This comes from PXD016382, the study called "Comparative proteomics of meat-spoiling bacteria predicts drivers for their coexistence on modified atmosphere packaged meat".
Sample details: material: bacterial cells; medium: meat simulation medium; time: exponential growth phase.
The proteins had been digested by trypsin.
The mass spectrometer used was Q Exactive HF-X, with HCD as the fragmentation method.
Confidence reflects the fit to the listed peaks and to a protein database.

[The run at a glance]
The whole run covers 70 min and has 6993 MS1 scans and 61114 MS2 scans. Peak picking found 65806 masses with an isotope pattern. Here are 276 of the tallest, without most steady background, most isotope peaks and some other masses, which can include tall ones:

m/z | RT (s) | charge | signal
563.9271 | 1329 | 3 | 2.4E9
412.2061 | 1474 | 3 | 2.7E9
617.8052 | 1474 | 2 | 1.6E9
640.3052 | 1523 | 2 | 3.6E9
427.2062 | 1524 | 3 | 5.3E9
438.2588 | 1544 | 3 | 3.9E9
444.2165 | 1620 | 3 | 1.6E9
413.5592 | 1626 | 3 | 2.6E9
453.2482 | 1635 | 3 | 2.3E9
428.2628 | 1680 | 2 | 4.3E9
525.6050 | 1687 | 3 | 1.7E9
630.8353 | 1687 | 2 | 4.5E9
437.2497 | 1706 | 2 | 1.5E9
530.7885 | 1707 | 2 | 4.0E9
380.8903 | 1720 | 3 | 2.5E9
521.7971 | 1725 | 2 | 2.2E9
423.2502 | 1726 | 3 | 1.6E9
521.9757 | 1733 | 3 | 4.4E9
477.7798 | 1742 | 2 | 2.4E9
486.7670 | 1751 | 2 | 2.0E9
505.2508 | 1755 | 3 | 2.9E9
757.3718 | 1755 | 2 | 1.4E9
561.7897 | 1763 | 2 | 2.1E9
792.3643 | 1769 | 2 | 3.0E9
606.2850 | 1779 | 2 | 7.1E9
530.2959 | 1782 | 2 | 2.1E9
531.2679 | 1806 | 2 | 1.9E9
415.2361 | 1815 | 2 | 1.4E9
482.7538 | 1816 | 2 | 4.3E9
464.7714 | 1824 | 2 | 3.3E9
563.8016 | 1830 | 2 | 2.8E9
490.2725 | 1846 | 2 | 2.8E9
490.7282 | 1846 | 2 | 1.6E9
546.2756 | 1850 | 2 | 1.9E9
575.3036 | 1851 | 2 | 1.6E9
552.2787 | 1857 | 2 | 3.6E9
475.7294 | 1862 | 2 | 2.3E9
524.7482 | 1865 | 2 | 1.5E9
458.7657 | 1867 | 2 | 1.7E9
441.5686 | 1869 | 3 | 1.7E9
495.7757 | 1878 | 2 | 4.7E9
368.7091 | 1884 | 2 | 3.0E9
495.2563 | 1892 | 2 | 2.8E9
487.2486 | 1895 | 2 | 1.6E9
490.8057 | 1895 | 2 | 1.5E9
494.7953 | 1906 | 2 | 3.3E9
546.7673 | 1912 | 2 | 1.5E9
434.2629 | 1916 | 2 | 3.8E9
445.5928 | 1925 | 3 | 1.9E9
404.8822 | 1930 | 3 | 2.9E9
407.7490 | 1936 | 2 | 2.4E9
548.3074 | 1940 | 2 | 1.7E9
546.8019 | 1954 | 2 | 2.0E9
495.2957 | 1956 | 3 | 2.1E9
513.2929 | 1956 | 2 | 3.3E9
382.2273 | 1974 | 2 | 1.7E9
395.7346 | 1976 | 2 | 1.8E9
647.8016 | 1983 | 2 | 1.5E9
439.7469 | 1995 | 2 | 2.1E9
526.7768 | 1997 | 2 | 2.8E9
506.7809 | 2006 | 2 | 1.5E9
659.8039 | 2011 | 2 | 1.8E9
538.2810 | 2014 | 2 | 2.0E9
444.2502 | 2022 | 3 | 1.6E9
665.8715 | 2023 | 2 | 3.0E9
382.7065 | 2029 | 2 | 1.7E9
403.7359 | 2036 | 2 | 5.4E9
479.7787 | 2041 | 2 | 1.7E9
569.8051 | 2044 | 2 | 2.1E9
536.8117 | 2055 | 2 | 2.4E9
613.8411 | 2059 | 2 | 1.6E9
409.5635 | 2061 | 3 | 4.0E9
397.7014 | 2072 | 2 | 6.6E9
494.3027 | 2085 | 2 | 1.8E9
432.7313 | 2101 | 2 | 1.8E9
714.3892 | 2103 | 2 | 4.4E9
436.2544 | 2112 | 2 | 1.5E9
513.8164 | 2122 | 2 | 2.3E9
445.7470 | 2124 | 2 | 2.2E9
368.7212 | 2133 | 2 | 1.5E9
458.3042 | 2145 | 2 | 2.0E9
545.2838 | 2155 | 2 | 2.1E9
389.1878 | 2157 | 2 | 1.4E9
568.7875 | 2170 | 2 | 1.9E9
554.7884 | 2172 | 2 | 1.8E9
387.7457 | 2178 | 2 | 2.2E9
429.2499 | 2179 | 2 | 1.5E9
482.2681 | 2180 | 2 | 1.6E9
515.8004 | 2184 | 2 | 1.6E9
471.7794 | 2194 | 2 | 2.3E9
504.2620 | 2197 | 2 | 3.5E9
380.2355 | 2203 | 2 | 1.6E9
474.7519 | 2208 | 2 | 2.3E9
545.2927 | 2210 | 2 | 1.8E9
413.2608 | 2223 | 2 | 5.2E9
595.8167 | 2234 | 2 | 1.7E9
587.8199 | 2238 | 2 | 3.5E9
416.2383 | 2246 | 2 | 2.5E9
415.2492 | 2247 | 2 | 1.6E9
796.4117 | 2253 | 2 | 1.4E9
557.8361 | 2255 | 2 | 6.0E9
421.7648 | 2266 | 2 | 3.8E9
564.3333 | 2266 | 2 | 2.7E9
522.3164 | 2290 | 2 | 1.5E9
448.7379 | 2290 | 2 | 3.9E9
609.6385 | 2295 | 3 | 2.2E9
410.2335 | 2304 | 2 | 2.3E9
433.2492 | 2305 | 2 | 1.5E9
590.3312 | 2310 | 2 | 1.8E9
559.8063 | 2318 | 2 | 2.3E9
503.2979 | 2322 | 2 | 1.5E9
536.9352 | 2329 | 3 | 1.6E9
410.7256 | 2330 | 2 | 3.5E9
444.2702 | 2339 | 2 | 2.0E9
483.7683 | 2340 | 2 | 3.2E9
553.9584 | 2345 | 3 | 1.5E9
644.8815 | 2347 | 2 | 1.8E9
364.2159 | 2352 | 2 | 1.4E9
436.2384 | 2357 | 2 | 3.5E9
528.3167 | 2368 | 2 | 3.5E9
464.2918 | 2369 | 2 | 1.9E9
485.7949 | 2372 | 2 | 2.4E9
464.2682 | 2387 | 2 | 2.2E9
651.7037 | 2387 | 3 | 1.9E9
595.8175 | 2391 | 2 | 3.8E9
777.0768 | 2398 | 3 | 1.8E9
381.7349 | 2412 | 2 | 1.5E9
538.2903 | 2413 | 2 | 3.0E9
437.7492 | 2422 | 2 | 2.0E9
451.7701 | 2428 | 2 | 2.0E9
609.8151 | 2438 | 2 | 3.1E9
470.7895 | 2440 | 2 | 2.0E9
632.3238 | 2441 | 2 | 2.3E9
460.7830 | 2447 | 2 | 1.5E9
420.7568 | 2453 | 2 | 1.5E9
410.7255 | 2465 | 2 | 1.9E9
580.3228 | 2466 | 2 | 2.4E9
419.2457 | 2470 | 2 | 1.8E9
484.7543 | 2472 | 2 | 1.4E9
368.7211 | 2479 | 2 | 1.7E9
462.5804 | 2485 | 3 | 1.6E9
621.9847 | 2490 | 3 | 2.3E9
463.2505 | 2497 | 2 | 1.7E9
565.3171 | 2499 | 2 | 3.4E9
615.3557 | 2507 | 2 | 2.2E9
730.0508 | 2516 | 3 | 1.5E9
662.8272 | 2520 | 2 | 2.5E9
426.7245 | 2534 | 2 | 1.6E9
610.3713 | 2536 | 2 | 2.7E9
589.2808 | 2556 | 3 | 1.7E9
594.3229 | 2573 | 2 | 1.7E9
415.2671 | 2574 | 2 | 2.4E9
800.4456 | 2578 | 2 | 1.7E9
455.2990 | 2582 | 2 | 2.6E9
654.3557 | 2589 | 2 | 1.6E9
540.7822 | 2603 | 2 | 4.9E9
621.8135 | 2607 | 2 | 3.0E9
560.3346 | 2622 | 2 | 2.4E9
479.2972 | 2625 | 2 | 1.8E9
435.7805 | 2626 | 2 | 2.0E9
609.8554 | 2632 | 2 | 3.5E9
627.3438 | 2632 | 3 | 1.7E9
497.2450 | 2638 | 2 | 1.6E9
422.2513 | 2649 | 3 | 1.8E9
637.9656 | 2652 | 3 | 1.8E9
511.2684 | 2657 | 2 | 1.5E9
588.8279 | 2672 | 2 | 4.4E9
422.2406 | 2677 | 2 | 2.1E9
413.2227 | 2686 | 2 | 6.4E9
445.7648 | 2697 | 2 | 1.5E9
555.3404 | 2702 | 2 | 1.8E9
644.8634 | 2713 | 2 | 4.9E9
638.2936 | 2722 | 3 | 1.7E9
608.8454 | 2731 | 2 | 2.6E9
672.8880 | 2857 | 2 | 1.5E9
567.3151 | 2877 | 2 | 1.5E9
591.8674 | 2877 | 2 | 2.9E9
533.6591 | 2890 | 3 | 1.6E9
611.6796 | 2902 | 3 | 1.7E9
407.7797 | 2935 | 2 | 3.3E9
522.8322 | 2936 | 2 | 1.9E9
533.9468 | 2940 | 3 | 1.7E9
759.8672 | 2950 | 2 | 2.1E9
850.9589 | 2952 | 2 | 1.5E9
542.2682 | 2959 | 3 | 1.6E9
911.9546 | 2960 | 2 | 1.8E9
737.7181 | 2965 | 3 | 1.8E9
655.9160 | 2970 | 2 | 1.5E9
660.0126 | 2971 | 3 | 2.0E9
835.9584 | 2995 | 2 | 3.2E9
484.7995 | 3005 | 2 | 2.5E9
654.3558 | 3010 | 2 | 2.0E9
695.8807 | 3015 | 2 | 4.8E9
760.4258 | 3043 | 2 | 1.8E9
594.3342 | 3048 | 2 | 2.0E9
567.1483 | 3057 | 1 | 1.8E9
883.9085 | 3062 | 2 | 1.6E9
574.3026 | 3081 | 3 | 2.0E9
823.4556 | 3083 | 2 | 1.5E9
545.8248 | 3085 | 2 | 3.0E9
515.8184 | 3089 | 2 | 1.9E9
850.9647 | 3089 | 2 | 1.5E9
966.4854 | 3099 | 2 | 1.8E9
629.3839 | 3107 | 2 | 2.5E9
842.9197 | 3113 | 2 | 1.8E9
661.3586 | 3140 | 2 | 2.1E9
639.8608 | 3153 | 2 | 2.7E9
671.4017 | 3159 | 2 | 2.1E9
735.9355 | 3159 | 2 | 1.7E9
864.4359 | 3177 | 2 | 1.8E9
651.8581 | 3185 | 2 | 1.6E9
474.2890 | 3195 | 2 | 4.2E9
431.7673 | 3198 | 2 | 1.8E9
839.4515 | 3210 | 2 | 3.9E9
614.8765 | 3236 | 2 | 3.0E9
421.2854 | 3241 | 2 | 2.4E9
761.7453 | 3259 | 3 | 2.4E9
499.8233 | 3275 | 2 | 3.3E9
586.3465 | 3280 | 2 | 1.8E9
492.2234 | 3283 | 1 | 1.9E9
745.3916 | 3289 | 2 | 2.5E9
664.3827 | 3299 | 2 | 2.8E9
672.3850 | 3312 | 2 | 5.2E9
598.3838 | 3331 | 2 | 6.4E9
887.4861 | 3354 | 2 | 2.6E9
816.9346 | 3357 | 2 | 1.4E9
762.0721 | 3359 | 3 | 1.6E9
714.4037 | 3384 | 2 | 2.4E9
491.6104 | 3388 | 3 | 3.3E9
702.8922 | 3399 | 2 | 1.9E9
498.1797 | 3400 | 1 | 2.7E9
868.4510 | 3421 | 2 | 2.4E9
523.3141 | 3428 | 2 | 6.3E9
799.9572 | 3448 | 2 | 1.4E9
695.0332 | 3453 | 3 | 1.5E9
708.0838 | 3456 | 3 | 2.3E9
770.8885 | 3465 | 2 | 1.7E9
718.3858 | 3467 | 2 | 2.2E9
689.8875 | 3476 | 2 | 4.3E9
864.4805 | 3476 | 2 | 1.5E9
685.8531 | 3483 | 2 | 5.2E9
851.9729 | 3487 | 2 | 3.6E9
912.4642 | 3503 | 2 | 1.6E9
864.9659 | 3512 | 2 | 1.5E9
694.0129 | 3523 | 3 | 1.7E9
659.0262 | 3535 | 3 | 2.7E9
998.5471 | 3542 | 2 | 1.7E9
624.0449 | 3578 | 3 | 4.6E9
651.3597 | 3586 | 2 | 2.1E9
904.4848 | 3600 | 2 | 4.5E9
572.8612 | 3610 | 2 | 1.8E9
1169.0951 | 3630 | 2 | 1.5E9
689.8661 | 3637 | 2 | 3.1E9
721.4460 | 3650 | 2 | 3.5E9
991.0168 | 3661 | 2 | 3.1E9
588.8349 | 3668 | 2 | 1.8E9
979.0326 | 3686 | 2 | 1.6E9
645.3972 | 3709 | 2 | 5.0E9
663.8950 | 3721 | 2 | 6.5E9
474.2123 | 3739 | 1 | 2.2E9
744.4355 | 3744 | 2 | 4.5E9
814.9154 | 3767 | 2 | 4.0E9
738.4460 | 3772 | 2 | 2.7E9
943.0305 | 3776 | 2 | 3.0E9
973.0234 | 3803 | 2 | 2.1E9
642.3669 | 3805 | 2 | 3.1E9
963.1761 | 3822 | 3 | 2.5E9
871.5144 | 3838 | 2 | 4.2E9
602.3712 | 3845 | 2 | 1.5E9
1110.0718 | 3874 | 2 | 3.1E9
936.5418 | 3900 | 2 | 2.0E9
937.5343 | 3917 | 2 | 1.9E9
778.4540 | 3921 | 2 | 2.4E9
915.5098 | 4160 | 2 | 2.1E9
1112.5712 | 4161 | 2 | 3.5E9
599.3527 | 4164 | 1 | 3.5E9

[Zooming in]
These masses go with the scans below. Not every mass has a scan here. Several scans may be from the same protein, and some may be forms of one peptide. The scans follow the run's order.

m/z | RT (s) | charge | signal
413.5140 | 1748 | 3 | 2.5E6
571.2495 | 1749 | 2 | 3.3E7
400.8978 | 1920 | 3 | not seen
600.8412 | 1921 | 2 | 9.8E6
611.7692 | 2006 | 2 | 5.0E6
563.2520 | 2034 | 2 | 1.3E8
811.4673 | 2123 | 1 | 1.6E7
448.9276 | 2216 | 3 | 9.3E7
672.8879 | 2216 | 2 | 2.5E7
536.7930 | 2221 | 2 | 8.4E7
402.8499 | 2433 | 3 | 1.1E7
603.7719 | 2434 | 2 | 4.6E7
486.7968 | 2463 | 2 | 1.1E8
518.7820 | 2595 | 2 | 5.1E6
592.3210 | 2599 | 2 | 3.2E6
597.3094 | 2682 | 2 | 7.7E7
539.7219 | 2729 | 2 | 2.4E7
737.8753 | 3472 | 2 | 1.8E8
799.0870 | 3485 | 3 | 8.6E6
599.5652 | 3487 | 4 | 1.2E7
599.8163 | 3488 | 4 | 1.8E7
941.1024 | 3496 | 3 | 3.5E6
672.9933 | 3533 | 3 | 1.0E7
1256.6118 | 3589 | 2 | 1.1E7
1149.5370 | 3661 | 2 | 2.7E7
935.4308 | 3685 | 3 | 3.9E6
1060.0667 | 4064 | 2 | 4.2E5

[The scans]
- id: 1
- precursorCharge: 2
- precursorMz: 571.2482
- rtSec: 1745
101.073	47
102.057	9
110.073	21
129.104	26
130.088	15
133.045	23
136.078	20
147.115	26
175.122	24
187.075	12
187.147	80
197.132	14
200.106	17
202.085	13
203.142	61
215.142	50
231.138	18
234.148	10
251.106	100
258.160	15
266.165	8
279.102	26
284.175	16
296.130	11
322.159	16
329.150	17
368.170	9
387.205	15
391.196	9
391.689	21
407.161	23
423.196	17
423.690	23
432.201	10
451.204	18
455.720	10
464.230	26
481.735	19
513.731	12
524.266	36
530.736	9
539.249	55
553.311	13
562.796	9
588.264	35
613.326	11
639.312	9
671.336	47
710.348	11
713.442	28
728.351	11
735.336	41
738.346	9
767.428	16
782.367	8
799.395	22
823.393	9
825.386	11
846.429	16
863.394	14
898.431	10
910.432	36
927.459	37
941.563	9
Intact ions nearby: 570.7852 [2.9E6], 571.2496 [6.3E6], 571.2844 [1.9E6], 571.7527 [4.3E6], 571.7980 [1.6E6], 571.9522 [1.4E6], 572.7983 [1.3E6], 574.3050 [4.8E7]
Labelled peaks:
y1 +R	175.122
y2 +M[+15.9949]	322.159
y3 +E	451.204
y4 +H	588.264
y5 +F	735.336
y5^2	368.170
y6 +Q	863.394
y6^2	432.201
y7^2 +Y	513.731
b2 +DY	279.102
b3 +Q	407.161
y2-CH4SO	258.160
y3-CH4SO	387.205
y4-CH4SO	524.266
y5-CH4SO	671.336
y6-CH4SO	799.395
y6-H2O^2	423.196
y6-NH3^2	423.690
y7-CH4SO^2	481.735
a2	251.106
parent-CH4SO^2	539.249
Q immonium	101.073
E immonium	102.057
H immonium	110.073
Y immonium	136.078
Suggested sequence: DYQFHEM[+15.9949]R
Confidence: secure
Other contenders: none in contention
Protein: Histidine--tRNA ligase (hisS, A0AAW8RCM8)

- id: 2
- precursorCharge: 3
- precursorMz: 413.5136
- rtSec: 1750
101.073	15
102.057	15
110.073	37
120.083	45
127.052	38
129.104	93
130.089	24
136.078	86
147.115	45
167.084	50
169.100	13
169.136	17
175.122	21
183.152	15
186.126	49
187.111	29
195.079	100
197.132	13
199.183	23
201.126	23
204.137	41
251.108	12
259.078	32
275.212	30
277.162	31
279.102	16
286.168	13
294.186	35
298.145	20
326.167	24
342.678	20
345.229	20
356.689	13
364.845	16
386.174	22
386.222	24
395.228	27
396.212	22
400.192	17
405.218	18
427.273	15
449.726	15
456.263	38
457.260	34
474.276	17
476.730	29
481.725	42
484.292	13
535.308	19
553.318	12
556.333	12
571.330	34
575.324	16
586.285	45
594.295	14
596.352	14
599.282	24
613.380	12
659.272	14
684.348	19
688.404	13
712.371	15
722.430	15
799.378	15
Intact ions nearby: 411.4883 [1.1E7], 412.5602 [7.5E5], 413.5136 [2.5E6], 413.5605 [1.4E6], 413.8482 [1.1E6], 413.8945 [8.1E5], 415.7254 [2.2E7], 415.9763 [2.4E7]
Labelled peaks:
y1 +K	147.115
y2 +K	275.212
y5 +FM[+15.9949]D	684.348
y5^2	342.678
y6 +D	799.378
y6^2	400.192
y7^2 +Y	481.725
y1-H2O	129.104
y1-NH3	130.089
y3-NH3^2	187.111
y7-CH4SO^2	449.726
b2-H2O	259.078
a1	102.057
F immonium	120.083
Y immonium	136.078
Suggested sequence: EM[+15.9949]YDFM[+15.9949]DKK
Confidence: secure
Other contenders: none in contention
Protein: Histidine--tRNA ligase (hisS, A0AAW8RCM8)

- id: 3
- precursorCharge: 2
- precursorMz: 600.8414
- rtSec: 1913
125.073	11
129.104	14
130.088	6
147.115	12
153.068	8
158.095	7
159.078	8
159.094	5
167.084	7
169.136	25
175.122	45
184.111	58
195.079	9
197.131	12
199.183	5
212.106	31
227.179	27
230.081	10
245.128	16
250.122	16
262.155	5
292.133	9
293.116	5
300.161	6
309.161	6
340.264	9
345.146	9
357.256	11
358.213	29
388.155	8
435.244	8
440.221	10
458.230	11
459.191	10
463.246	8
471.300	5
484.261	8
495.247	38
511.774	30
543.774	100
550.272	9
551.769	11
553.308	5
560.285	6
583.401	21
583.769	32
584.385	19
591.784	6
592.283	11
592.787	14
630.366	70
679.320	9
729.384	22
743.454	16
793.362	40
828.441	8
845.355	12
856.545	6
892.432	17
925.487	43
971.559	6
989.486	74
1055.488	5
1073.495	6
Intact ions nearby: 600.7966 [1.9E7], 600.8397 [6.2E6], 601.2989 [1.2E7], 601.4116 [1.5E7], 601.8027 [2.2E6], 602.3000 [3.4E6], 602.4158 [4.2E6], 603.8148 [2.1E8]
Labelled peaks:
y1 +K	147.115
y6	630.366
y7 +L	743.454
y8 +L	856.545
y9 +D	971.559
b2 +GT	159.078
b4 +AD	345.146
b5 +L	458.230
y1-H2O	129.104
y1-NH3	130.088
b3-H2O	212.106
b5-H2O	440.221
b6-H2O	553.308
Suggested sequence: GTADLLPGNSKK
Confidence: secure
Other contenders: none in contention
Protein: Histidine--tRNA ligase (hisS, A0AAW8RCM8)

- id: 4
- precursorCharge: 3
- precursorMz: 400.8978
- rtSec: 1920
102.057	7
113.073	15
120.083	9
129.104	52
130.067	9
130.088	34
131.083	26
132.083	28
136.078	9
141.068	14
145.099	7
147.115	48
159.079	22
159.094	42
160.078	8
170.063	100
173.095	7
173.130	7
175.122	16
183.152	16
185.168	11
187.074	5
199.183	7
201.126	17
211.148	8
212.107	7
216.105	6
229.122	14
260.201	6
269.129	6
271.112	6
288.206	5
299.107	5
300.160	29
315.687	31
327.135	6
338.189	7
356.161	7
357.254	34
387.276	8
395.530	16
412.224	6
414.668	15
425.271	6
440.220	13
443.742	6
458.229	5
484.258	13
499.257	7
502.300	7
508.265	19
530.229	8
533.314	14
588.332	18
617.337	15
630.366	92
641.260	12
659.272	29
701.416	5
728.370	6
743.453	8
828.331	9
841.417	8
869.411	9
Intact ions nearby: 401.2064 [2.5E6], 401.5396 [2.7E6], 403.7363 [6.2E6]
The same neutral mass as scan 3, at another charge and at about the same time. The peaks in common include scan 3's b2, b5, y1, y6 and y7.
Labelled peaks:
y1 +K	147.115
y5	533.314
y6 +P	630.366
y6^2	315.687
y7 +L	743.453
b2 +GT	159.079
b5 +ADL	458.229
y1-H2O	129.104
y1-NH3	130.088
b2-H2O	141.068
b3-H2O	212.107
b4-H2O	327.135
b5-H2O	440.220
a2	131.083
int. PGN	269.129
int. ADL	300.160
int. PGNS	356.161
int. PGNSK	484.258
Suggested sequence: GTADLLPGNSKK
Confidence: probable
Other contenders: none in contention
Protein: Histidine--tRNA ligase (hisS, A0AAW8RCM8)

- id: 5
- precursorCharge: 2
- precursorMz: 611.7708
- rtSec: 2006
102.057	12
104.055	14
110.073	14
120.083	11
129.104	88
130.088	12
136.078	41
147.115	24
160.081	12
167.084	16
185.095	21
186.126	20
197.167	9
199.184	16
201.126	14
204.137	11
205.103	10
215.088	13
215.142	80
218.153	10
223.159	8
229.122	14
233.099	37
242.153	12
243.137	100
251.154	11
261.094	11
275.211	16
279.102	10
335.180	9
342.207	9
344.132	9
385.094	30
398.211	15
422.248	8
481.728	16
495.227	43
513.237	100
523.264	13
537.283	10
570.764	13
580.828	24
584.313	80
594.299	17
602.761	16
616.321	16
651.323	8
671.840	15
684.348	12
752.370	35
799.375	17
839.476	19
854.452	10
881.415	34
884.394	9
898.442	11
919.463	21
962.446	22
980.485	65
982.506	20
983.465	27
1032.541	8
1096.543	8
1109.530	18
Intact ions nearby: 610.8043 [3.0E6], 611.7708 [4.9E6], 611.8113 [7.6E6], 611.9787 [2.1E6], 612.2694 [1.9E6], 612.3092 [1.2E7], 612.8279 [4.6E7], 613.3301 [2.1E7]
Against scan 2, this peptide measures about 15.99 Da lighter. The peaks in common include scan 2's y1, y2, y5, y6 and y7^2.
Labelled peaks:
y1 +K	147.115
y2 +K	275.211
y4 +M[+15.9949]D	537.283
y5 +F	684.348
y6 +D	799.375
y7 +Y	962.446
y7^2	481.728
b2 +EM	261.094
y1-H2O	129.104
y1-NH3	130.088
y7-CH4SO	898.442
a1	102.057
a2	233.099
parent-H2O^2	602.761
M immonium	104.055
F immonium	120.083
Y immonium	136.078
Suggested sequence: EMYDFM[+15.9949]DKK
Confidence: secure
Other contenders: none in contention
Protein: Histidine--tRNA ligase (hisS, A0AAW8RCM8)
Likely interfering peptide: IEVETQSTMGK (2+, m/z 611.81): y2 204.137, b2 243.137, y3 335.180, b3 342.207, y5 523.264, y6 651.323, y7 752.370, y8 881.415, y9 980.485, y10 1109.530

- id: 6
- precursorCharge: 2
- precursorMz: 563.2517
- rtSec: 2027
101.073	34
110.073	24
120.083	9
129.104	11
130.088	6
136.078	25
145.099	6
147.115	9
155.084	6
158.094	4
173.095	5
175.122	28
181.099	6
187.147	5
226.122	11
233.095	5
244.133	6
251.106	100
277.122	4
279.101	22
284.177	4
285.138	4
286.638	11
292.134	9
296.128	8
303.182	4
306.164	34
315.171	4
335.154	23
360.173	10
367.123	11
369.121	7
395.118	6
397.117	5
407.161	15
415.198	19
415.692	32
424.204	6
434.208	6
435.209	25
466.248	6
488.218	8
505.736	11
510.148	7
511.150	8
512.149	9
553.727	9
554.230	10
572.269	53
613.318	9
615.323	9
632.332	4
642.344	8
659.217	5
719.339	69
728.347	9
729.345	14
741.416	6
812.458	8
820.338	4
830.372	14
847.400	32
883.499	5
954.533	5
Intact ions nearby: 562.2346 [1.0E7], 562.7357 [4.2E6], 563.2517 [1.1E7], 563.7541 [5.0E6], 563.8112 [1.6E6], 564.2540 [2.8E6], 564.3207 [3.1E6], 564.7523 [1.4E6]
Relative to scan 1, this peptide measures about 15.99 Da lighter. Shared peaks include scan 1's b2, b3 and y1. Moved by the same mass, divided by the ion's charge: scan 1's y2 to 306.164, y3 to 435.209, y4 to 572.269, y5 to 719.339, y5^2 to 360.173.
Labelled peaks:
y1 +R	175.122
y2 +M	306.164
y3 +E	435.209
y4 +H	572.269
y4^2	286.638
y5 +F	719.339
y5^2	360.173
y6 +Q	847.400
y6^2	424.204
y7^2 +Y	505.736
b2 +DY	279.101
b3 +Q	407.161
b4 +F	554.230
b6 +HE	820.338
y1-NH3	158.094
y6-NH3	830.372
y6-H2O^2	415.198
y6-NH3^2	415.692
a2	251.106
int. FH	285.138
int. YQ	292.134
Q immonium	101.073
H immonium	110.073
F immonium	120.083
Y immonium	136.078
Suggested sequence: DYQFHEMR
Confidence: secure
Other contenders: none in contention
Protein: Histidine--tRNA ligase (hisS, A0AAW8RCM8)

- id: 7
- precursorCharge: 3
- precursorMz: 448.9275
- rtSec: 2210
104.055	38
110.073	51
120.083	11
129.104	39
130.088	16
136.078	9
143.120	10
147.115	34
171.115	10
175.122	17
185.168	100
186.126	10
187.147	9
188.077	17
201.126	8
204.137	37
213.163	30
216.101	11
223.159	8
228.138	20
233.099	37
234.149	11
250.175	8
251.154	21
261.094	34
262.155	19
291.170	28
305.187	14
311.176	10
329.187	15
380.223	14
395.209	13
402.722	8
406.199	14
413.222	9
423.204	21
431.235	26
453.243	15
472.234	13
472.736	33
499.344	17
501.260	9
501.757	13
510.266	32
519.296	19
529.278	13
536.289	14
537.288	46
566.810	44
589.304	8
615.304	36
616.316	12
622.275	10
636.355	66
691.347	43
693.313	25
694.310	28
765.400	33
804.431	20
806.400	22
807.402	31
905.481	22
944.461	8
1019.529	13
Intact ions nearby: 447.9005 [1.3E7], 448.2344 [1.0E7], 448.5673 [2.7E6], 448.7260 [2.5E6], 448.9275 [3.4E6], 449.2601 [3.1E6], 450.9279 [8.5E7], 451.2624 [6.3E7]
Labelled peaks:
y1 +R	175.122
y2 +S	262.155
y4 +KE	519.296
y6 +GD	691.347
y7 +L	804.431
y7^2	402.722
y8 +T	905.481
y8^2	453.243
y9 +N	1019.529
y9^2	510.266
y10^2 +I	566.810
b2 +LV	213.163
y5-H2O	616.316
y9-H2O^2	501.260
y9-NH3^2	501.757
a2	185.168
int. INT-H2O	311.176
int. INT	329.187
Suggested sequence: LVINTLGDKESR
Confidence: secure
Other contenders: none in contention
Protein: Histidine--tRNA ligase (hisS, A0AAW8RCM8)
Likely interfering peptide: LGDIHLATDDGSK (3+, m/z 447.90): y1 147.115, b2 171.115, y2 234.149, y3 291.170, y4 406.199, b5 536.289, y6 622.275, y7 693.313, y8 806.400

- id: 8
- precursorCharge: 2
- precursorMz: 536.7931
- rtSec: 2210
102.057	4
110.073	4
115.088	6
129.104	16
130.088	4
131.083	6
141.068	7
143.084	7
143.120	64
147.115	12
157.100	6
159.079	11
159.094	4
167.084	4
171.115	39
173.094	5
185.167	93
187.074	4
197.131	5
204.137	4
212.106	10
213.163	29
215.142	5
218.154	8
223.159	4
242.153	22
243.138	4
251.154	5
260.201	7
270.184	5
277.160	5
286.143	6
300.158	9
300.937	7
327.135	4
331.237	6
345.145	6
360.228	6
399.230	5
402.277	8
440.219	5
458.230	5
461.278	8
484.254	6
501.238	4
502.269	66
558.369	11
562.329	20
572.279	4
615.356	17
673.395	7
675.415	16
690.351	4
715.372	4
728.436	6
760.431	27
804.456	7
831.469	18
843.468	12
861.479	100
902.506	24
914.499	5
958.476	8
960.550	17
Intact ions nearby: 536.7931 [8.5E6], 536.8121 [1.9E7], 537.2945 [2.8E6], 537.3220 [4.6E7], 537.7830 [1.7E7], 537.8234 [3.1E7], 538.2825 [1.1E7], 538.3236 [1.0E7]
Compared with scan 3, this peptide measures about 128.10 Da lighter. Shared peaks include that scan's b2, b4, b5 and y1. Shifted by that mass: scan 3's y6 to 502.269 (y5 here), y7 to 615.356 (y6 here), y8 to 728.436 (y7 here), y9 to 843.468 (y8 here).
Labelled peaks:
y1 +K	147.115
y5	502.269
y6 +L	615.356
y7 +L	728.436
y8 +D	843.468
y9 +A	914.499
b2 +GT	159.079
b4 +AD	345.145
b5 +L	458.230
y1-H2O	129.104
y1-NH3	130.088
y5-H2O	484.254
b2-H2O	141.068
b3-H2O	212.106
b4-H2O	327.135
b5-H2O	440.219
a2	131.083
int. ADL	300.158
Suggested sequence: GTADLLPGNSK
Confidence: secure
Other contenders: none in contention
Protein: Histidine--tRNA ligase (hisS, A0AAW8RCM8)
Likely interfering peptide: GIAASDGVAIAK (2+, m/z 536.81): b2 171.115, y2 218.154, b3 242.153, y3 331.237, y4 402.277, y6 558.369, b7 572.279, y7 673.395, y8 760.431, y9 831.469, y10 902.506

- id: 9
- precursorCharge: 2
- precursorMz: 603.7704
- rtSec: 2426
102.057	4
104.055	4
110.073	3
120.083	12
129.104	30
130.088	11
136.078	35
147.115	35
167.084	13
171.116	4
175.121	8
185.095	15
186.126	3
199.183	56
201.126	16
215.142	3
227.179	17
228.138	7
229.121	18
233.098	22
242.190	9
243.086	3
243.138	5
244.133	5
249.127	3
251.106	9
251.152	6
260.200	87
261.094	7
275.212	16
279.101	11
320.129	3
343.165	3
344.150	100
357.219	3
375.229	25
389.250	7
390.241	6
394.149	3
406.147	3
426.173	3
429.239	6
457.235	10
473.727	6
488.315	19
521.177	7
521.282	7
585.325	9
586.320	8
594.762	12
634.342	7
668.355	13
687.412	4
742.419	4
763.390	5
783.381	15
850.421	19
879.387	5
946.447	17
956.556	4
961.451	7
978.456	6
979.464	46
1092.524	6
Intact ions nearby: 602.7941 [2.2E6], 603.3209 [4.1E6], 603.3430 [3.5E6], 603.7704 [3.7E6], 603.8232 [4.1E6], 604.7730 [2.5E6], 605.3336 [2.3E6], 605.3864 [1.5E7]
Against scan 5, this peptide measures about 16.00 Da lighter. The peaks in common include scan 5's b2, y1 and y2. Moved by the same mass, divided by the ion's charge: that scan's y4 to 521.282, y5 to 668.355, y6 to 783.381, y7 to 946.447, y7^2 to 473.727.
Labelled peaks:
y1 +K	147.115
y2 +K	275.212
y3 +D	390.241
y4 +M	521.282
y5 +F	668.355
y6 +D	783.381
y7 +Y	946.447
y7^2	473.727
b2 +EM	261.094
y1-H2O	129.104
y1-NH3	130.088
b2-H2O	243.086
b3-H2O	406.147
b4-H2O	521.177
a1	102.057
a2	233.098
parent-H2O^2	594.762
int. DFM	394.149
int. YDF	426.173
M immonium	104.055
F immonium	120.083
Y immonium	136.078
Suggested sequence: EMYDFMDKK
Confidence: secure
Other contenders: none in contention
Protein: Histidine--tRNA ligase (hisS, A0AAW8RCM8)

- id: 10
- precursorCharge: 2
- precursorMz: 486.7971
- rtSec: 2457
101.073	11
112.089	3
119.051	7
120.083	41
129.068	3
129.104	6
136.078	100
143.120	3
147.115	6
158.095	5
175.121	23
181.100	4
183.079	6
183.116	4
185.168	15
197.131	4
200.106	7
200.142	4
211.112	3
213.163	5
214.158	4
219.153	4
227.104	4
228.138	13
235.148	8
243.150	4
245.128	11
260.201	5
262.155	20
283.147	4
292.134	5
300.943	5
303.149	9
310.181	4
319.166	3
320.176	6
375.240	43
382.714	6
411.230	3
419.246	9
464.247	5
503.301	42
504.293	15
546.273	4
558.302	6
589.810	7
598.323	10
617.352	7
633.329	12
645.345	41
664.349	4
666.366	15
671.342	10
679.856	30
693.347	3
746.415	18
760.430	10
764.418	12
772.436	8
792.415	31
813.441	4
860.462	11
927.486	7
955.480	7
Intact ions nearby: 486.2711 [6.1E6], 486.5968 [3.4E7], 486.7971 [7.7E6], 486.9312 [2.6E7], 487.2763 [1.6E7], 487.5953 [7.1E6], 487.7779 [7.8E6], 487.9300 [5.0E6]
Compared with scan 7, this peptide measures about 372.18 Da lighter. The peaks in common include that scan's b2. Shifted by that mass: scan 7's y4 to 147.115 (y1 here), y6 to 319.166 (y3 here).
Labelled peaks:
y1 +K	147.115
y3 +GD	319.166
y7	760.430
b2 +LV	213.163
y1-H2O	129.104
a2	185.168
Suggested sequence: LVINTLGDK
Confidence: favoured
Other contenders: none in contention
Protein: Histidine--tRNA ligase (hisS, A0AAW8RCM8), if the peptide is right

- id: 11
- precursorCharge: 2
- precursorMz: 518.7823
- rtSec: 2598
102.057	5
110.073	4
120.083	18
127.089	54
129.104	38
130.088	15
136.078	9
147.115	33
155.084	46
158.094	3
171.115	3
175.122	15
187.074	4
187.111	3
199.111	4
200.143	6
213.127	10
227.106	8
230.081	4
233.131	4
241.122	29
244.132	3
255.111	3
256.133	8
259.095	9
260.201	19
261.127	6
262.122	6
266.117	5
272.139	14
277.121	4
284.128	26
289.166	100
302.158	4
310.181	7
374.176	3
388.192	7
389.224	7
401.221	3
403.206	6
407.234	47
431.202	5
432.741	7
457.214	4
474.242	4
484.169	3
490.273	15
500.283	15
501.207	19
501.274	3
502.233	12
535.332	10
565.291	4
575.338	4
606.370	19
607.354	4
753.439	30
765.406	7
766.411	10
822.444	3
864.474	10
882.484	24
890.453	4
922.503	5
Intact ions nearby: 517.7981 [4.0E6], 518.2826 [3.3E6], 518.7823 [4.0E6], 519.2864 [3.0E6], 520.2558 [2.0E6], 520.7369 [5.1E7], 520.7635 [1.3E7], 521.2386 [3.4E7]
Labelled peaks:
y1 +K	147.115
y2 +Y	310.181
y3 +P	407.234
y4 +K	535.332
y5 +A	606.370
y6 +F	753.439
y7 +E	882.484
y8^2 +P	490.273
b2 +GP	155.084
b3 +E	284.128
b4 +F	431.202
b5 +A	502.233
b8 +KPY	890.453
y1-H2O	129.104
y1-NH3	130.088
y3-H2O	389.224
y7-H2O	864.474
y7-H2O^2	432.741
b3-H2O	266.117
a2	127.089
a3	256.133
a4	403.206
a5	474.242
int. PE-CO	199.111
int. AK	200.143
int. PE	227.106
int. PY-CO	233.131
int. PY	261.127
int. EF	277.121
int. PEF	374.176
E immonium	102.057
F immonium	120.083
Y immonium	136.078
Suggested sequence: GPEFAKPYK
Confidence: secure
Other contenders: none in contention
Protein: Histidine--tRNA ligase (hisS, A0AAW8RCM8)

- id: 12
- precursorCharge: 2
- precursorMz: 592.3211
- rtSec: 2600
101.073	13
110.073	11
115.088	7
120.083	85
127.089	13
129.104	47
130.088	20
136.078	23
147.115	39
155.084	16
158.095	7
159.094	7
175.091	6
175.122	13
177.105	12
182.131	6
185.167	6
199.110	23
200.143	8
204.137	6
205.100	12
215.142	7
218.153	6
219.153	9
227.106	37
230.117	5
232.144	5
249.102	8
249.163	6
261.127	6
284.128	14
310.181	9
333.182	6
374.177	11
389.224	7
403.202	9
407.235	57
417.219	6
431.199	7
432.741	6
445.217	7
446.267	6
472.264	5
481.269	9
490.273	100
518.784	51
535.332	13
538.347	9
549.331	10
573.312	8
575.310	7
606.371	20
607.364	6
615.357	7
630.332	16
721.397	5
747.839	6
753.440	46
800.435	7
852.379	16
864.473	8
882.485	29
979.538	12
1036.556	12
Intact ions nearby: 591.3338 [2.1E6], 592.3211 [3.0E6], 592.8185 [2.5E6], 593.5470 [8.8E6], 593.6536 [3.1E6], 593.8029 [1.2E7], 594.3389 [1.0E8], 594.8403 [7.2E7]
Compared with scan 11, the neutral mass is about 147.08 Da heavier. Recurring here: scan 11's y1, y2, y3, y4, y5, y6, y7 and y8^2. Shifted by that mass: scan 11's b3 to 431.199 (b4 here).
Labelled peaks:
y1 +K	147.115
y2 +Y	310.181
y3 +P	407.235
y4 +K	535.332
y5 +A	606.371
y6 +F	753.440
y7 +E	882.485
y8 +P	979.538
y8^2	490.273
y9 +G	1036.556
y9^2	518.784
b2 +FG	205.100
b4 +PE	431.199
y1-H2O	129.104
y1-NH3	130.088
y3-H2O	389.224
y7-H2O	864.473
y7-H2O^2	432.741
y8-H2O^2	481.269
a2	177.105
a4	403.202
int. GP-CO	127.089
int. GP	155.084
int. PE-CO	199.110
int. AK	200.143
int. PE	227.106
int. PY	261.127
int. GPE	284.128
int. PEF	374.177
int. PEFA	445.217
int. PEFAK	573.312
F immonium	120.083
Y immonium	136.078
Suggested sequence: FGPEFAKPYK
Confidence: secure
Other contenders: none in contention
Protein: Histidine--tRNA ligase (hisS, A0AAW8RCM8)

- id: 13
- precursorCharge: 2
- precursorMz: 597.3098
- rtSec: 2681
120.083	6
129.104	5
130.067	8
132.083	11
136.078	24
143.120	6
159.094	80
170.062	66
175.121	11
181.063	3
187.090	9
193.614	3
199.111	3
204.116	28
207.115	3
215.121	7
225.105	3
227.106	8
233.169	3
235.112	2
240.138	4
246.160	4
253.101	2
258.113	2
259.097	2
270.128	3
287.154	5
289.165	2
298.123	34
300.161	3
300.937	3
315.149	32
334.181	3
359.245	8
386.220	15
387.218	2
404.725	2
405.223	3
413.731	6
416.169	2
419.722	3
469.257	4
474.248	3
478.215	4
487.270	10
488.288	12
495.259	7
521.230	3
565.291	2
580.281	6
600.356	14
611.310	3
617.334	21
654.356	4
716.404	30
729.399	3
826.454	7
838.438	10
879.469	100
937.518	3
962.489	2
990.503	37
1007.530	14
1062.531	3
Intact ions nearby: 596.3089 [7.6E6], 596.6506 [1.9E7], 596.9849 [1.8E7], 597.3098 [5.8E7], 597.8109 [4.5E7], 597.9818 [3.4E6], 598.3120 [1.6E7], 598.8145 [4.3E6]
Labelled peaks:
y1 +R	175.121
y2 +A	246.160
y3 +I	359.245
y4 +E	488.288
y5 +E	617.334
y6 +V	716.404
y7 +Y	879.469
y8 +Q	1007.530
b2 +WQ	315.149
b3 +Y	478.215
y8-NH3	990.503
y8-H2O^2	495.259
b2-NH3	298.123
a2	287.154
int. EE	259.097
int. YVEE	521.230
Y immonium	136.078
W immonium	159.094
Suggested sequence: WQYVEEIAR
Confidence: secure
Other contenders: none in contention
Protein: Histidine--tRNA ligase (hisS, A0AAW8RCM8)

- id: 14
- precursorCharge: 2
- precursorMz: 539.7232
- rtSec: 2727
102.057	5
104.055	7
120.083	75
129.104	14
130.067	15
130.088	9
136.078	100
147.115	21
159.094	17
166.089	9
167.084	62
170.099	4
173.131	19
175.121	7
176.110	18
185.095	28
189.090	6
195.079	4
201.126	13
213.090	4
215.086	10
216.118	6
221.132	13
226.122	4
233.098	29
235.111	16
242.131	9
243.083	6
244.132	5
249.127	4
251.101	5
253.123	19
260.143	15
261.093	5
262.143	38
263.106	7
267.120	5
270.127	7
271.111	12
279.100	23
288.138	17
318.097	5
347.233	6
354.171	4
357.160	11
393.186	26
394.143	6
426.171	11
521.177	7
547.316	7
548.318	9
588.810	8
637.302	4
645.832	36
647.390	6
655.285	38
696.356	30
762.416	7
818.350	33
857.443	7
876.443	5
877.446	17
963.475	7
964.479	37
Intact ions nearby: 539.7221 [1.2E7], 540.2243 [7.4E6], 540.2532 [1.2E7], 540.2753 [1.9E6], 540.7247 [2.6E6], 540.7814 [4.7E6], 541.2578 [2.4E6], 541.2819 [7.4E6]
Against scan 9, this peptide measures about 128.09 Da lighter. Recurring here: that scan's b2 and y1. Moved by the same mass: scan 9's y3 to 262.143 (y2 here), y4 to 393.186 (y3 here), y6 to 655.285 (y5 here), y7 to 818.350 (y6 here).
Labelled peaks:
y1 +K	147.115
y2 +D	262.143
y3 +M	393.186
y5 +DF	655.285
y6 +Y	818.350
b2 +EM	261.093
y1-H2O	129.104
y1-NH3	130.088
y2-H2O	244.132
b2-H2O	243.083
b4-H2O	521.177
a1	102.057
a2	233.098
int. YDF	426.171
M immonium	104.055
F immonium	120.083
Y immonium	136.078
Suggested sequence: EMYDFMDK
Confidence: secure
Other contenders: none in contention
Protein: Histidine--tRNA ligase (hisS, A0AAW8RCM8)

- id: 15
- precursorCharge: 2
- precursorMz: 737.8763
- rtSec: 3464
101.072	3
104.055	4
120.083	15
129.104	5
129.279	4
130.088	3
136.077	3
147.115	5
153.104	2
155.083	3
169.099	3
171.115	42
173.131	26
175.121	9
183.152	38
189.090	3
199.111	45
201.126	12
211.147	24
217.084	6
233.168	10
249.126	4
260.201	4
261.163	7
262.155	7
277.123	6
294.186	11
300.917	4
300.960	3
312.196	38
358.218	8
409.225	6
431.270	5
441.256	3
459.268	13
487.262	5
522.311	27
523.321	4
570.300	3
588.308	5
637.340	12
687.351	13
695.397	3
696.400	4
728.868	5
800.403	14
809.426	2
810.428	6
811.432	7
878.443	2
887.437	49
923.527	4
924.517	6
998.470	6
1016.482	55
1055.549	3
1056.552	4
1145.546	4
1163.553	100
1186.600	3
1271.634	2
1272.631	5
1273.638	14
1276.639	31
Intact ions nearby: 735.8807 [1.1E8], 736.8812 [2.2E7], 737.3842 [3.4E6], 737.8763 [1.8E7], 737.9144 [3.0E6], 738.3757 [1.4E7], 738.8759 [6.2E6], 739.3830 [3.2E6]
Labelled peaks:
y1 +R	175.121
y2 +S	262.155
y3 +F	409.225
y4 +L	522.311
y5 +D	637.340
y6 +Y	800.403
y7 +S	887.437
y8 +E	1016.482
y9 +F	1163.553
y10 +I	1276.639
y11^2 +P	687.351
b2 +TP	199.111
b3 +I	312.196
b4 +F	459.268
b5 +E	588.308
y8-H2O	998.470
y9-H2O	1145.546
b3-H2O	294.186
b4-H2O	441.256
b5-H2O	570.300
a2	171.115
a4	431.270
parent-H2O^2	728.868
int. PI-CO	183.152
int. ES-CO	189.090
int. PI	211.147
int. ES	217.084
int. IF-CO	233.168
int. FE-CO	249.126
int. IF	261.163
int. FE	277.123
int. PIF	358.218
int. PIFE	487.262
F immonium	120.083
Y immonium	136.077
Suggested sequence: TPIFESYDLFSR
Confidence: secure
Other contenders: none in contention
Protein: Histidine--tRNA ligase (hisS, A0AAW8RCM8)

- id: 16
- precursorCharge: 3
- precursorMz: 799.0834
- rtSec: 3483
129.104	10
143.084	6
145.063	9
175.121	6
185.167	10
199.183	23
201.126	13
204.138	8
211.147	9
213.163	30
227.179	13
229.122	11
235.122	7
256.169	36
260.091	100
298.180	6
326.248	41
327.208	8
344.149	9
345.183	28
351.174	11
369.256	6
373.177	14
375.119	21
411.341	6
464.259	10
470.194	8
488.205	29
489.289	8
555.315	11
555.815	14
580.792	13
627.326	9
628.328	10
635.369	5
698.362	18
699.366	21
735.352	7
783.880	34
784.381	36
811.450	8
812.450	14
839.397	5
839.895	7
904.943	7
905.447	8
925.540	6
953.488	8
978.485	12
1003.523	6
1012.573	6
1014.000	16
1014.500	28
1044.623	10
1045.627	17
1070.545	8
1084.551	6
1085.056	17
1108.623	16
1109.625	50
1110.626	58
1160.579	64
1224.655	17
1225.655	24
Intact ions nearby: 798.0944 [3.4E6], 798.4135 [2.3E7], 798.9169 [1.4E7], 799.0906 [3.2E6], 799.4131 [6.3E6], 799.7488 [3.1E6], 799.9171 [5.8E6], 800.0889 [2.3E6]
Labelled peaks:
y1 +R	175.121
y4 +SQV	489.289
y12^2	735.352
y13^2 +P	783.880
y15^2 +LE	904.943
y16^2 +F	978.485
y17^2 +A	1014.000
y18^2 +I	1070.545
b2 +AA	143.084
b3 +L	256.169
b4 +I	369.256
y14-H2O^2	839.397
y14-NH3^2	839.895
y13^2 iso1	784.381
y15^2 iso1	905.447
y17^2 iso1	1014.500
Suggested sequence: AALIAFLEPHFDELSHDSQVR
Confidence: probable
Other contenders: none in contention
Protein: Histidine--tRNA ligase (hisS, A0AAW8RCM8)
Likely interfering peptide: SGDIDPSLIAYLM[+15.9949]GK (2+, m/z 798.42): b2 145.063, y2 204.138, b3 260.091, y3 351.174, b4 373.177, y4 464.259, b5 488.205, y5 627.326, y6 698.362, y7 811.450, y10 1108.623

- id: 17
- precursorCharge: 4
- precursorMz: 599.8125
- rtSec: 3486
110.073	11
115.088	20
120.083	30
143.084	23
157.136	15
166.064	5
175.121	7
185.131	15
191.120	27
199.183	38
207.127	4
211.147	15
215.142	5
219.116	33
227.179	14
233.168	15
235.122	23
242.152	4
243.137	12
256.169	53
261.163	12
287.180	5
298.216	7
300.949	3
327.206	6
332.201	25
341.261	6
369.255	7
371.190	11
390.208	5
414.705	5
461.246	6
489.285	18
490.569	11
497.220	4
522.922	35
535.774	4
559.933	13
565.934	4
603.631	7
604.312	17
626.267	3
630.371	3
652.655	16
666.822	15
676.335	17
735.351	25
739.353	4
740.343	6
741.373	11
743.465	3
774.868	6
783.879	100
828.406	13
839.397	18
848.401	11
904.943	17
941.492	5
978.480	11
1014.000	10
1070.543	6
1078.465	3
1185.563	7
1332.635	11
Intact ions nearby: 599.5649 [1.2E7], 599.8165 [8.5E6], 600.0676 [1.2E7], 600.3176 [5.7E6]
Labelled peaks:
y1 +R	175.121
y4 +SQV	489.285
y5 +D	604.312
y6 +H	741.373
y6^2	371.190
y7 +S	828.406
y7^2	414.705
y8 +L	941.492
y9 +E	1070.543
y9^2	535.774
y10 +D	1185.563
y11 +F	1332.635
y11^2	666.822
y12^2 +H	735.351
y12^3	490.569
y13^2 +P	783.879
y13^3	522.922
y14^2 +E	848.401
y14^3	565.934
y15^2 +L	904.943
y15^3	603.631
y16^2 +F	978.480
y16^3	652.655
y17^2 +A	1014.000
y17^3	676.335
b2 +AA	143.084
b3 +L	256.169
b4 +I	369.255
y13-H2O^2	774.868
y14-H2O^2	839.397
a2	115.088
a4	341.261
int. AL-CO	157.136
int. AL	185.131
int. AF-CO	191.120
int. LI-CO	199.183
int. PH-CO	207.127
int. LE-CO	215.142
int. AF	219.116
int. LI	227.179
int. FL-CO	233.168
int. PH	235.122
int. LE	243.137
int. FL	261.163
int. ALI	298.216
int. IAF	332.201
int. FLE	390.208
int. AFLE	461.246
int. PHFD	497.220
int. PHFDE	626.267
int. PHFDEL	739.353
H immonium	110.073
F immonium	120.083
Suggested sequence: AALIAFLEPHFDELSHDSQVR selected as M+1
Confidence: secure
Other contenders: none in contention
Protein: Histidine--tRNA ligase (hisS, A0AAW8RCM8)

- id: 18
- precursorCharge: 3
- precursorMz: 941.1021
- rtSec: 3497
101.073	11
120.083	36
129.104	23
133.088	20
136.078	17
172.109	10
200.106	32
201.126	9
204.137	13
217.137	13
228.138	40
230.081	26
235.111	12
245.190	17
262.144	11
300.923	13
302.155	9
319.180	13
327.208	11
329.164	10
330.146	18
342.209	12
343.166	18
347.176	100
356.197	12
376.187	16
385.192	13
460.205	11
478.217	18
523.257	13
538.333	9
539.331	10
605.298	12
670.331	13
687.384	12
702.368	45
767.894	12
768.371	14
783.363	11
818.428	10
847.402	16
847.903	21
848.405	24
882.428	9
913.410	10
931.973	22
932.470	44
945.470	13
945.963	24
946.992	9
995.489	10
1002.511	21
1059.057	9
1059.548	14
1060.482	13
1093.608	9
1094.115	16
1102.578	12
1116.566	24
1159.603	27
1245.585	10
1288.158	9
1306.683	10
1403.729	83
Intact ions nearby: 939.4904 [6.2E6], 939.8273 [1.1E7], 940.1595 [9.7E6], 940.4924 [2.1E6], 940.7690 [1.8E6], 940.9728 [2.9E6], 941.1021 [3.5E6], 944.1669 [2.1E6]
Labelled peaks:
y2 +KD	262.144
y3 +N	376.187
y4 +F	523.257
y5 +F	670.331
y7 +NE	913.410
y8 +F	1060.482
b5	605.298
b6 +Y	768.371
b8 +NL	995.489
a2	235.111
Q immonium	101.073
F immonium	120.083
Y immonium	136.078
Suggested sequence: DFDKVYNLQTTDM[+15.9949]TAFNEFFNKD selected as M+2
Confidence: probable
Other contenders: none in contention
Protein: Histidine--tRNA ligase (hisS, A0AAW8RCM8)

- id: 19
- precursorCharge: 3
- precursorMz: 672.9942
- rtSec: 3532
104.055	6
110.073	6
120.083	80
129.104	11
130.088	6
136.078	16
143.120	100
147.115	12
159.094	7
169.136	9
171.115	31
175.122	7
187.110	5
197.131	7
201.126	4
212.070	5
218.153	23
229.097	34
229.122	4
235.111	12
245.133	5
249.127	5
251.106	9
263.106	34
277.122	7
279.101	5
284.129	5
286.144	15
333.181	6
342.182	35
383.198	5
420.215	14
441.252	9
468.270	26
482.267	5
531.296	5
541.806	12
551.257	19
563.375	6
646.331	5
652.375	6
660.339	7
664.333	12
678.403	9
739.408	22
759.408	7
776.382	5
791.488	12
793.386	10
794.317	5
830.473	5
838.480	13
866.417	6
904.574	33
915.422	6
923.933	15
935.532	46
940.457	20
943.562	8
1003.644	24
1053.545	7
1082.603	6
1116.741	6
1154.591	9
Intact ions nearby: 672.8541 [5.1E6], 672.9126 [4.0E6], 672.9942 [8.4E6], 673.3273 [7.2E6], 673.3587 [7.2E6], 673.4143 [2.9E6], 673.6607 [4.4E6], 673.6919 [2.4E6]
Labelled peaks:
y1 +K	147.115
y2 +A	218.153
y3 +D	333.181
y4 +S	420.215
y5 +M	551.257
y7 +EI	793.386
y8 +F	940.457
y9 +I	1053.545
y10 +T	1154.591
y11^2 +H	646.331
y14^2 +YYN	866.417
y15^2 +D	923.933
b2 +GL	171.115
b3 +D	286.144
y1-H2O	129.104
y1-NH3	130.088
y2-NH3	201.126
y15-NH3^2	915.422
a2	143.120
int. LD	229.122
int. IM	245.133
int. FE-CO	249.127
int. DY-CO	251.106
int. FE	277.122
int. DY	279.101
M immonium	104.055
H immonium	110.073
F immonium	120.083
Y immonium	136.078
Suggested sequence: GLDYYNHTIFEIMSDAK
Confidence: secure
Other contenders: none in contention
Protein: Histidine--tRNA ligase (hisS, A0AAW8RCM8)
Likely interfering peptide: NNLVLLDIFKR (2+, m/z 672.91): y1 175.122, b2 229.097, b3 342.182, b4 441.252, y4 563.375, y5 678.403, y6 791.488, y7 904.574, y8 1003.644

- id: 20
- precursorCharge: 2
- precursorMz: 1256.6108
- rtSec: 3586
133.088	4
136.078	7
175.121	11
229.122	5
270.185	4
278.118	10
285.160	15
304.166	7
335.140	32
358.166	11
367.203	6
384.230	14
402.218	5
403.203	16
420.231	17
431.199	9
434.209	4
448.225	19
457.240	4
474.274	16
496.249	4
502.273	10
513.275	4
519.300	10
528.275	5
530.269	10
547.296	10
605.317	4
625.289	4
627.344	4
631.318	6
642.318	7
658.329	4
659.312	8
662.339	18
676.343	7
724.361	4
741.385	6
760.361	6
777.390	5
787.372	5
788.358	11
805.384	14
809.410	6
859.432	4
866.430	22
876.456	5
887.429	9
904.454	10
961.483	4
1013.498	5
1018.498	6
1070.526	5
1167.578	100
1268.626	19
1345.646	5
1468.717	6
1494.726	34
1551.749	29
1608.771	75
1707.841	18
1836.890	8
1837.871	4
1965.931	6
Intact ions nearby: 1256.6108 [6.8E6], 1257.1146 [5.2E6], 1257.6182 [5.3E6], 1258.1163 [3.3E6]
Labelled peaks:
y1 +R	175.121
y2 +E	304.166
y4 +GL	474.274
y5 +M	605.317
y6 +G	662.339
y7 +F	809.410
y8 +G	866.430
y9 +F	1013.498
y10 +G	1070.526
y11 +P	1167.578
y12 +T	1268.626
y14 +PE	1494.726
y15 +G	1551.749
y16 +G	1608.771
y17 +V	1707.841
y18 +E	1836.890
y19 +E	1965.931
b2 +YN	278.118
b3 +G	335.140
b4 +L	448.225
b5 +V	547.296
b6 +E	676.343
b7 +E	805.384
b8 +V	904.454
b9 +G	961.483
b10 +G	1018.498
b13 +PET	1345.646
b4-NH3	431.199
b5-NH3	530.269
b6-H2O	658.329
b6-NH3	659.312
b7-H2O	787.372
b7-NH3	788.358
b8-NH3	887.429
a4	420.231
a5	519.300
a7	777.390
a8	876.456
int. VE	229.122
int. GLV	270.185
int. NGL	285.160
int. VEE	358.166
int. NGLV	384.230
int. TPGF	403.203
int. VEEV	457.240
Y immonium	136.078
Suggested sequence: YNGLVEEVGGPETPGFGFGMGLER
Confidence: secure
Other contenders: none in contention
Protein: Histidine--tRNA ligase (hisS, A0AAW8RCM8)

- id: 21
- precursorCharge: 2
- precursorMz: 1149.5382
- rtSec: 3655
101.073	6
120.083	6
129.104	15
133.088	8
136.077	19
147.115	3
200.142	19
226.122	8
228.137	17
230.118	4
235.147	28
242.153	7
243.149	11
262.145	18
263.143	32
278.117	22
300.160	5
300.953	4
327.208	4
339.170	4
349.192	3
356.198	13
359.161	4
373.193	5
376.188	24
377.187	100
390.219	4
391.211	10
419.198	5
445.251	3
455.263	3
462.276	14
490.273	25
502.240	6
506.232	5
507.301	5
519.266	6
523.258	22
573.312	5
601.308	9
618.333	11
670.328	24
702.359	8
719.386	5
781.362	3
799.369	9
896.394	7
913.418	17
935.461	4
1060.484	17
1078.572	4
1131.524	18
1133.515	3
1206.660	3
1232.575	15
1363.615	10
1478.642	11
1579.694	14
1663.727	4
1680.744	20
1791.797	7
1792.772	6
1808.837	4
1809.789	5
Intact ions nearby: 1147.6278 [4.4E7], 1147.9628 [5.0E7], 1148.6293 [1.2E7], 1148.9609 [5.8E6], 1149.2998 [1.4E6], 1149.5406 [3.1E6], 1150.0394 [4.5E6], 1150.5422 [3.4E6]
Labelled peaks:
y2 +KD	262.145
y3 +N	376.188
y4 +F	523.258
y5 +F	670.328
y6 +E	799.369
y7 +N	913.418
y8 +F	1060.484
y9 +A	1131.524
y10 +T	1232.575
y11 +M	1363.615
y12 +D	1478.642
y13 +T	1579.694
y14 +T	1680.744
b2 +VY	263.143
b3 +N	377.187
b4 +L	490.273
b5 +Q	618.333
b6 +T	719.386
b8 +TD	935.461
y3-NH3	359.161
y4-NH3	506.232
y6-H2O	781.362
y7-NH3	896.394
y14-NH3	1663.727
b5-NH3	601.308
b6-NH3	702.359
a2	235.147
a3	349.192
a4	462.276
int. NL-CO	200.142
int. NL	228.137
int. QT	230.118
int. LQ	242.153
int. NK	243.149
int. YN	278.117
int. NLQ	356.198
int. FNK	390.219
int. YNLQ	519.266
Q immonium	101.073
F immonium	120.083
Y immonium	136.077
Suggested sequence: VYNLQTTDMTAFNEFFNKD
Confidence: secure
Other contenders: none in contention
Protein: Histidine--tRNA ligase (hisS, A0AAW8RCM8)

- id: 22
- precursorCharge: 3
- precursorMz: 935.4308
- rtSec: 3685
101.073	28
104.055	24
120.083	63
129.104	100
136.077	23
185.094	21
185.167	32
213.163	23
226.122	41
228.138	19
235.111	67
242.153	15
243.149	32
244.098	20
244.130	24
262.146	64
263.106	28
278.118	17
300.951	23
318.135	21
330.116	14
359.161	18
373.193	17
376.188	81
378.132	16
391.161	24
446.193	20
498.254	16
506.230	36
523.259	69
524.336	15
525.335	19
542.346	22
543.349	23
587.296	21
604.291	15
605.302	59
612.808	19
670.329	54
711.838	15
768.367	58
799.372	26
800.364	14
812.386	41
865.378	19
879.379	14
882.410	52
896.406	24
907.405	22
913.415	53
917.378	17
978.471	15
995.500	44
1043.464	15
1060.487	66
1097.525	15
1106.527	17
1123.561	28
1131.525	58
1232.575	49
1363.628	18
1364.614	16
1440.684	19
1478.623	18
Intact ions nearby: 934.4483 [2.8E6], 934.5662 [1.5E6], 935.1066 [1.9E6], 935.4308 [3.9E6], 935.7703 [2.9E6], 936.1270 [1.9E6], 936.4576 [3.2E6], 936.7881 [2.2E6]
Labelled peaks:
y2 +KD	262.146
y3 +N	376.188
y4 +F	523.259
y5 +F	670.329
y6 +E	799.372
y7 +N	913.415
y8 +F	1060.487
y9 +A	1131.525
y10 +T	1232.575
y11 +M	1363.628
b2 +DF	263.106
b3 +D	378.132
b4 +K	506.230
b5 +V	605.302
b6 +Y	768.367
b7 +N	882.410
b8 +L	995.500
b8^2	498.254
b9 +Q	1123.561
b10^2 +T	612.808
b12 +TD	1440.684
y2-H2O	244.130
y3-NH3	359.161
y8-NH3	1043.464
b5-H2O	587.296
b7-NH3	865.378
b8-NH3	978.471
b9-NH3	1106.527
b10-NH3^2	604.291
b12-H2O^2	711.838
a2	235.111
int. NL	228.138
int. LQ	242.153
int. NK	243.149
int. NE	244.098
int. YN	278.118
int. TTD	318.135
int. QTTD	446.193
Q immonium	101.073
M immonium	104.055
F immonium	120.083
Y immonium	136.077
Suggested sequence: DFDKVYNLQTTDMTAFNEFFNKD selected as M+1
Confidence: probable
Other contenders: none in contention
Protein: Histidine--tRNA ligase (hisS, A0AAW8RCM8)

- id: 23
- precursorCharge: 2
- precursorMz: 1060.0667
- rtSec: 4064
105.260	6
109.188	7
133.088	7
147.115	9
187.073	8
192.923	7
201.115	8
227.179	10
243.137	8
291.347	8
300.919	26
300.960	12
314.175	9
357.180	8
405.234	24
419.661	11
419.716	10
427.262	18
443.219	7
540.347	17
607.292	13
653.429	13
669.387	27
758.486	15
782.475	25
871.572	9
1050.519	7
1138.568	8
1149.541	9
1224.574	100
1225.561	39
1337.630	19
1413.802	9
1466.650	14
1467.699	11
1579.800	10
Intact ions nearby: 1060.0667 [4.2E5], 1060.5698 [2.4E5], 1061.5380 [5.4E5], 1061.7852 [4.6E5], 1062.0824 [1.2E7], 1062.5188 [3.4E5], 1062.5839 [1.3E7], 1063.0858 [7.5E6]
Labelled peaks:
y3 +MVR	405.234
y5 +SN[+0.9840]	607.292
y10	1224.574
y13 +LEI	1579.800
b2 +LL	227.179
b5 +LEA	540.347
b6 +L	653.429
b7 +E	782.475
int. LE	243.137
int. LEA	314.175
int. LLEA	427.262
int. EALE	443.219
Suggested sequence: LLLEALEIPYEIDSN[+0.9840]MVR
Confidence: probable
Other contenders: none in contention
Protein: Histidine--tRNA ligase (hisS, A0AAW8RCM8)

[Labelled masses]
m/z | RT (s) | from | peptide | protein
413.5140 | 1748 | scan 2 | EM[+15.9949]YDFM[+15.9949]DKK | hisS
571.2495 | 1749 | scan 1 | DYQFHEM[+15.9949]R | hisS
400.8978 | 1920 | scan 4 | GTADLLPGNSKK | hisS
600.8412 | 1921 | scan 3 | GTADLLPGNSKK | hisS
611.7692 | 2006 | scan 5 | EMYDFM[+15.9949]DKK | hisS
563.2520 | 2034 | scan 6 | DYQFHEMR | hisS
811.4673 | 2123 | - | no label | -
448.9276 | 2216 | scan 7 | LVINTLGDKESR | hisS
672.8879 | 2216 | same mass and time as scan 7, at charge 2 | LVINTLGDKESR | hisS
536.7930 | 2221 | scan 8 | GTADLLPGNSK | hisS
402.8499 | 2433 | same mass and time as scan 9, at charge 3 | EMYDFMDKK | hisS
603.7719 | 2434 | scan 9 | EMYDFMDKK | hisS
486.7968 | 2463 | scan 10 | LVINTLGDK (uncertain) | hisS, if the peptide is right
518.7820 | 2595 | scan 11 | GPEFAKPYK | hisS
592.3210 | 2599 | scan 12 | FGPEFAKPYK | hisS
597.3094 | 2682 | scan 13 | WQYVEEIAR | hisS
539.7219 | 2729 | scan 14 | EMYDFMDK | hisS
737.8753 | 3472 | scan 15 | TPIFESYDLFSR | hisS
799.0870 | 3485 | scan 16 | AALIAFLEPHFDELSHDSQVR | hisS
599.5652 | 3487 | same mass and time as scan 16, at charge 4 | AALIAFLEPHFDELSHDSQVR | hisS
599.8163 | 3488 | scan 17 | AALIAFLEPHFDELSHDSQVR selected as M+1 | hisS
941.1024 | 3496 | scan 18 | DFDKVYNLQTTDM[+15.9949]TAFNEFFNKD selected as M+2 | hisS
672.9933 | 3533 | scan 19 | GLDYYNHTIFEIMSDAK | hisS
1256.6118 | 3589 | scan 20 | YNGLVEEVGGPETPGFGFGMGLER | hisS
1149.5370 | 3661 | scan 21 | VYNLQTTDMTAFNEFFNKD | hisS
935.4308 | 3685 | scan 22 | DFDKVYNLQTTDMTAFNEFFNKD selected as M+1 | hisS
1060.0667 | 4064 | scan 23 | LLLEALEIPYEIDSN[+0.9840]MVR | hisS

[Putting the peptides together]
- Scans 1, 2, 3, 4, 5, 6, 7, 8, 9, 11, 12, 13, 14, 15, 16, 17, 18, 19, 20, 21, 22 and 23: 16 peptides of Histidine--tRNA ligase (hisS, A0AAW8RCM8). These scans cover residues 8-28, 33-52, 64-72, 96-105, 163-174, 179-199, 242-276, 290-313 and 418-440 of its 440 residues. Scan 10 may belong here too.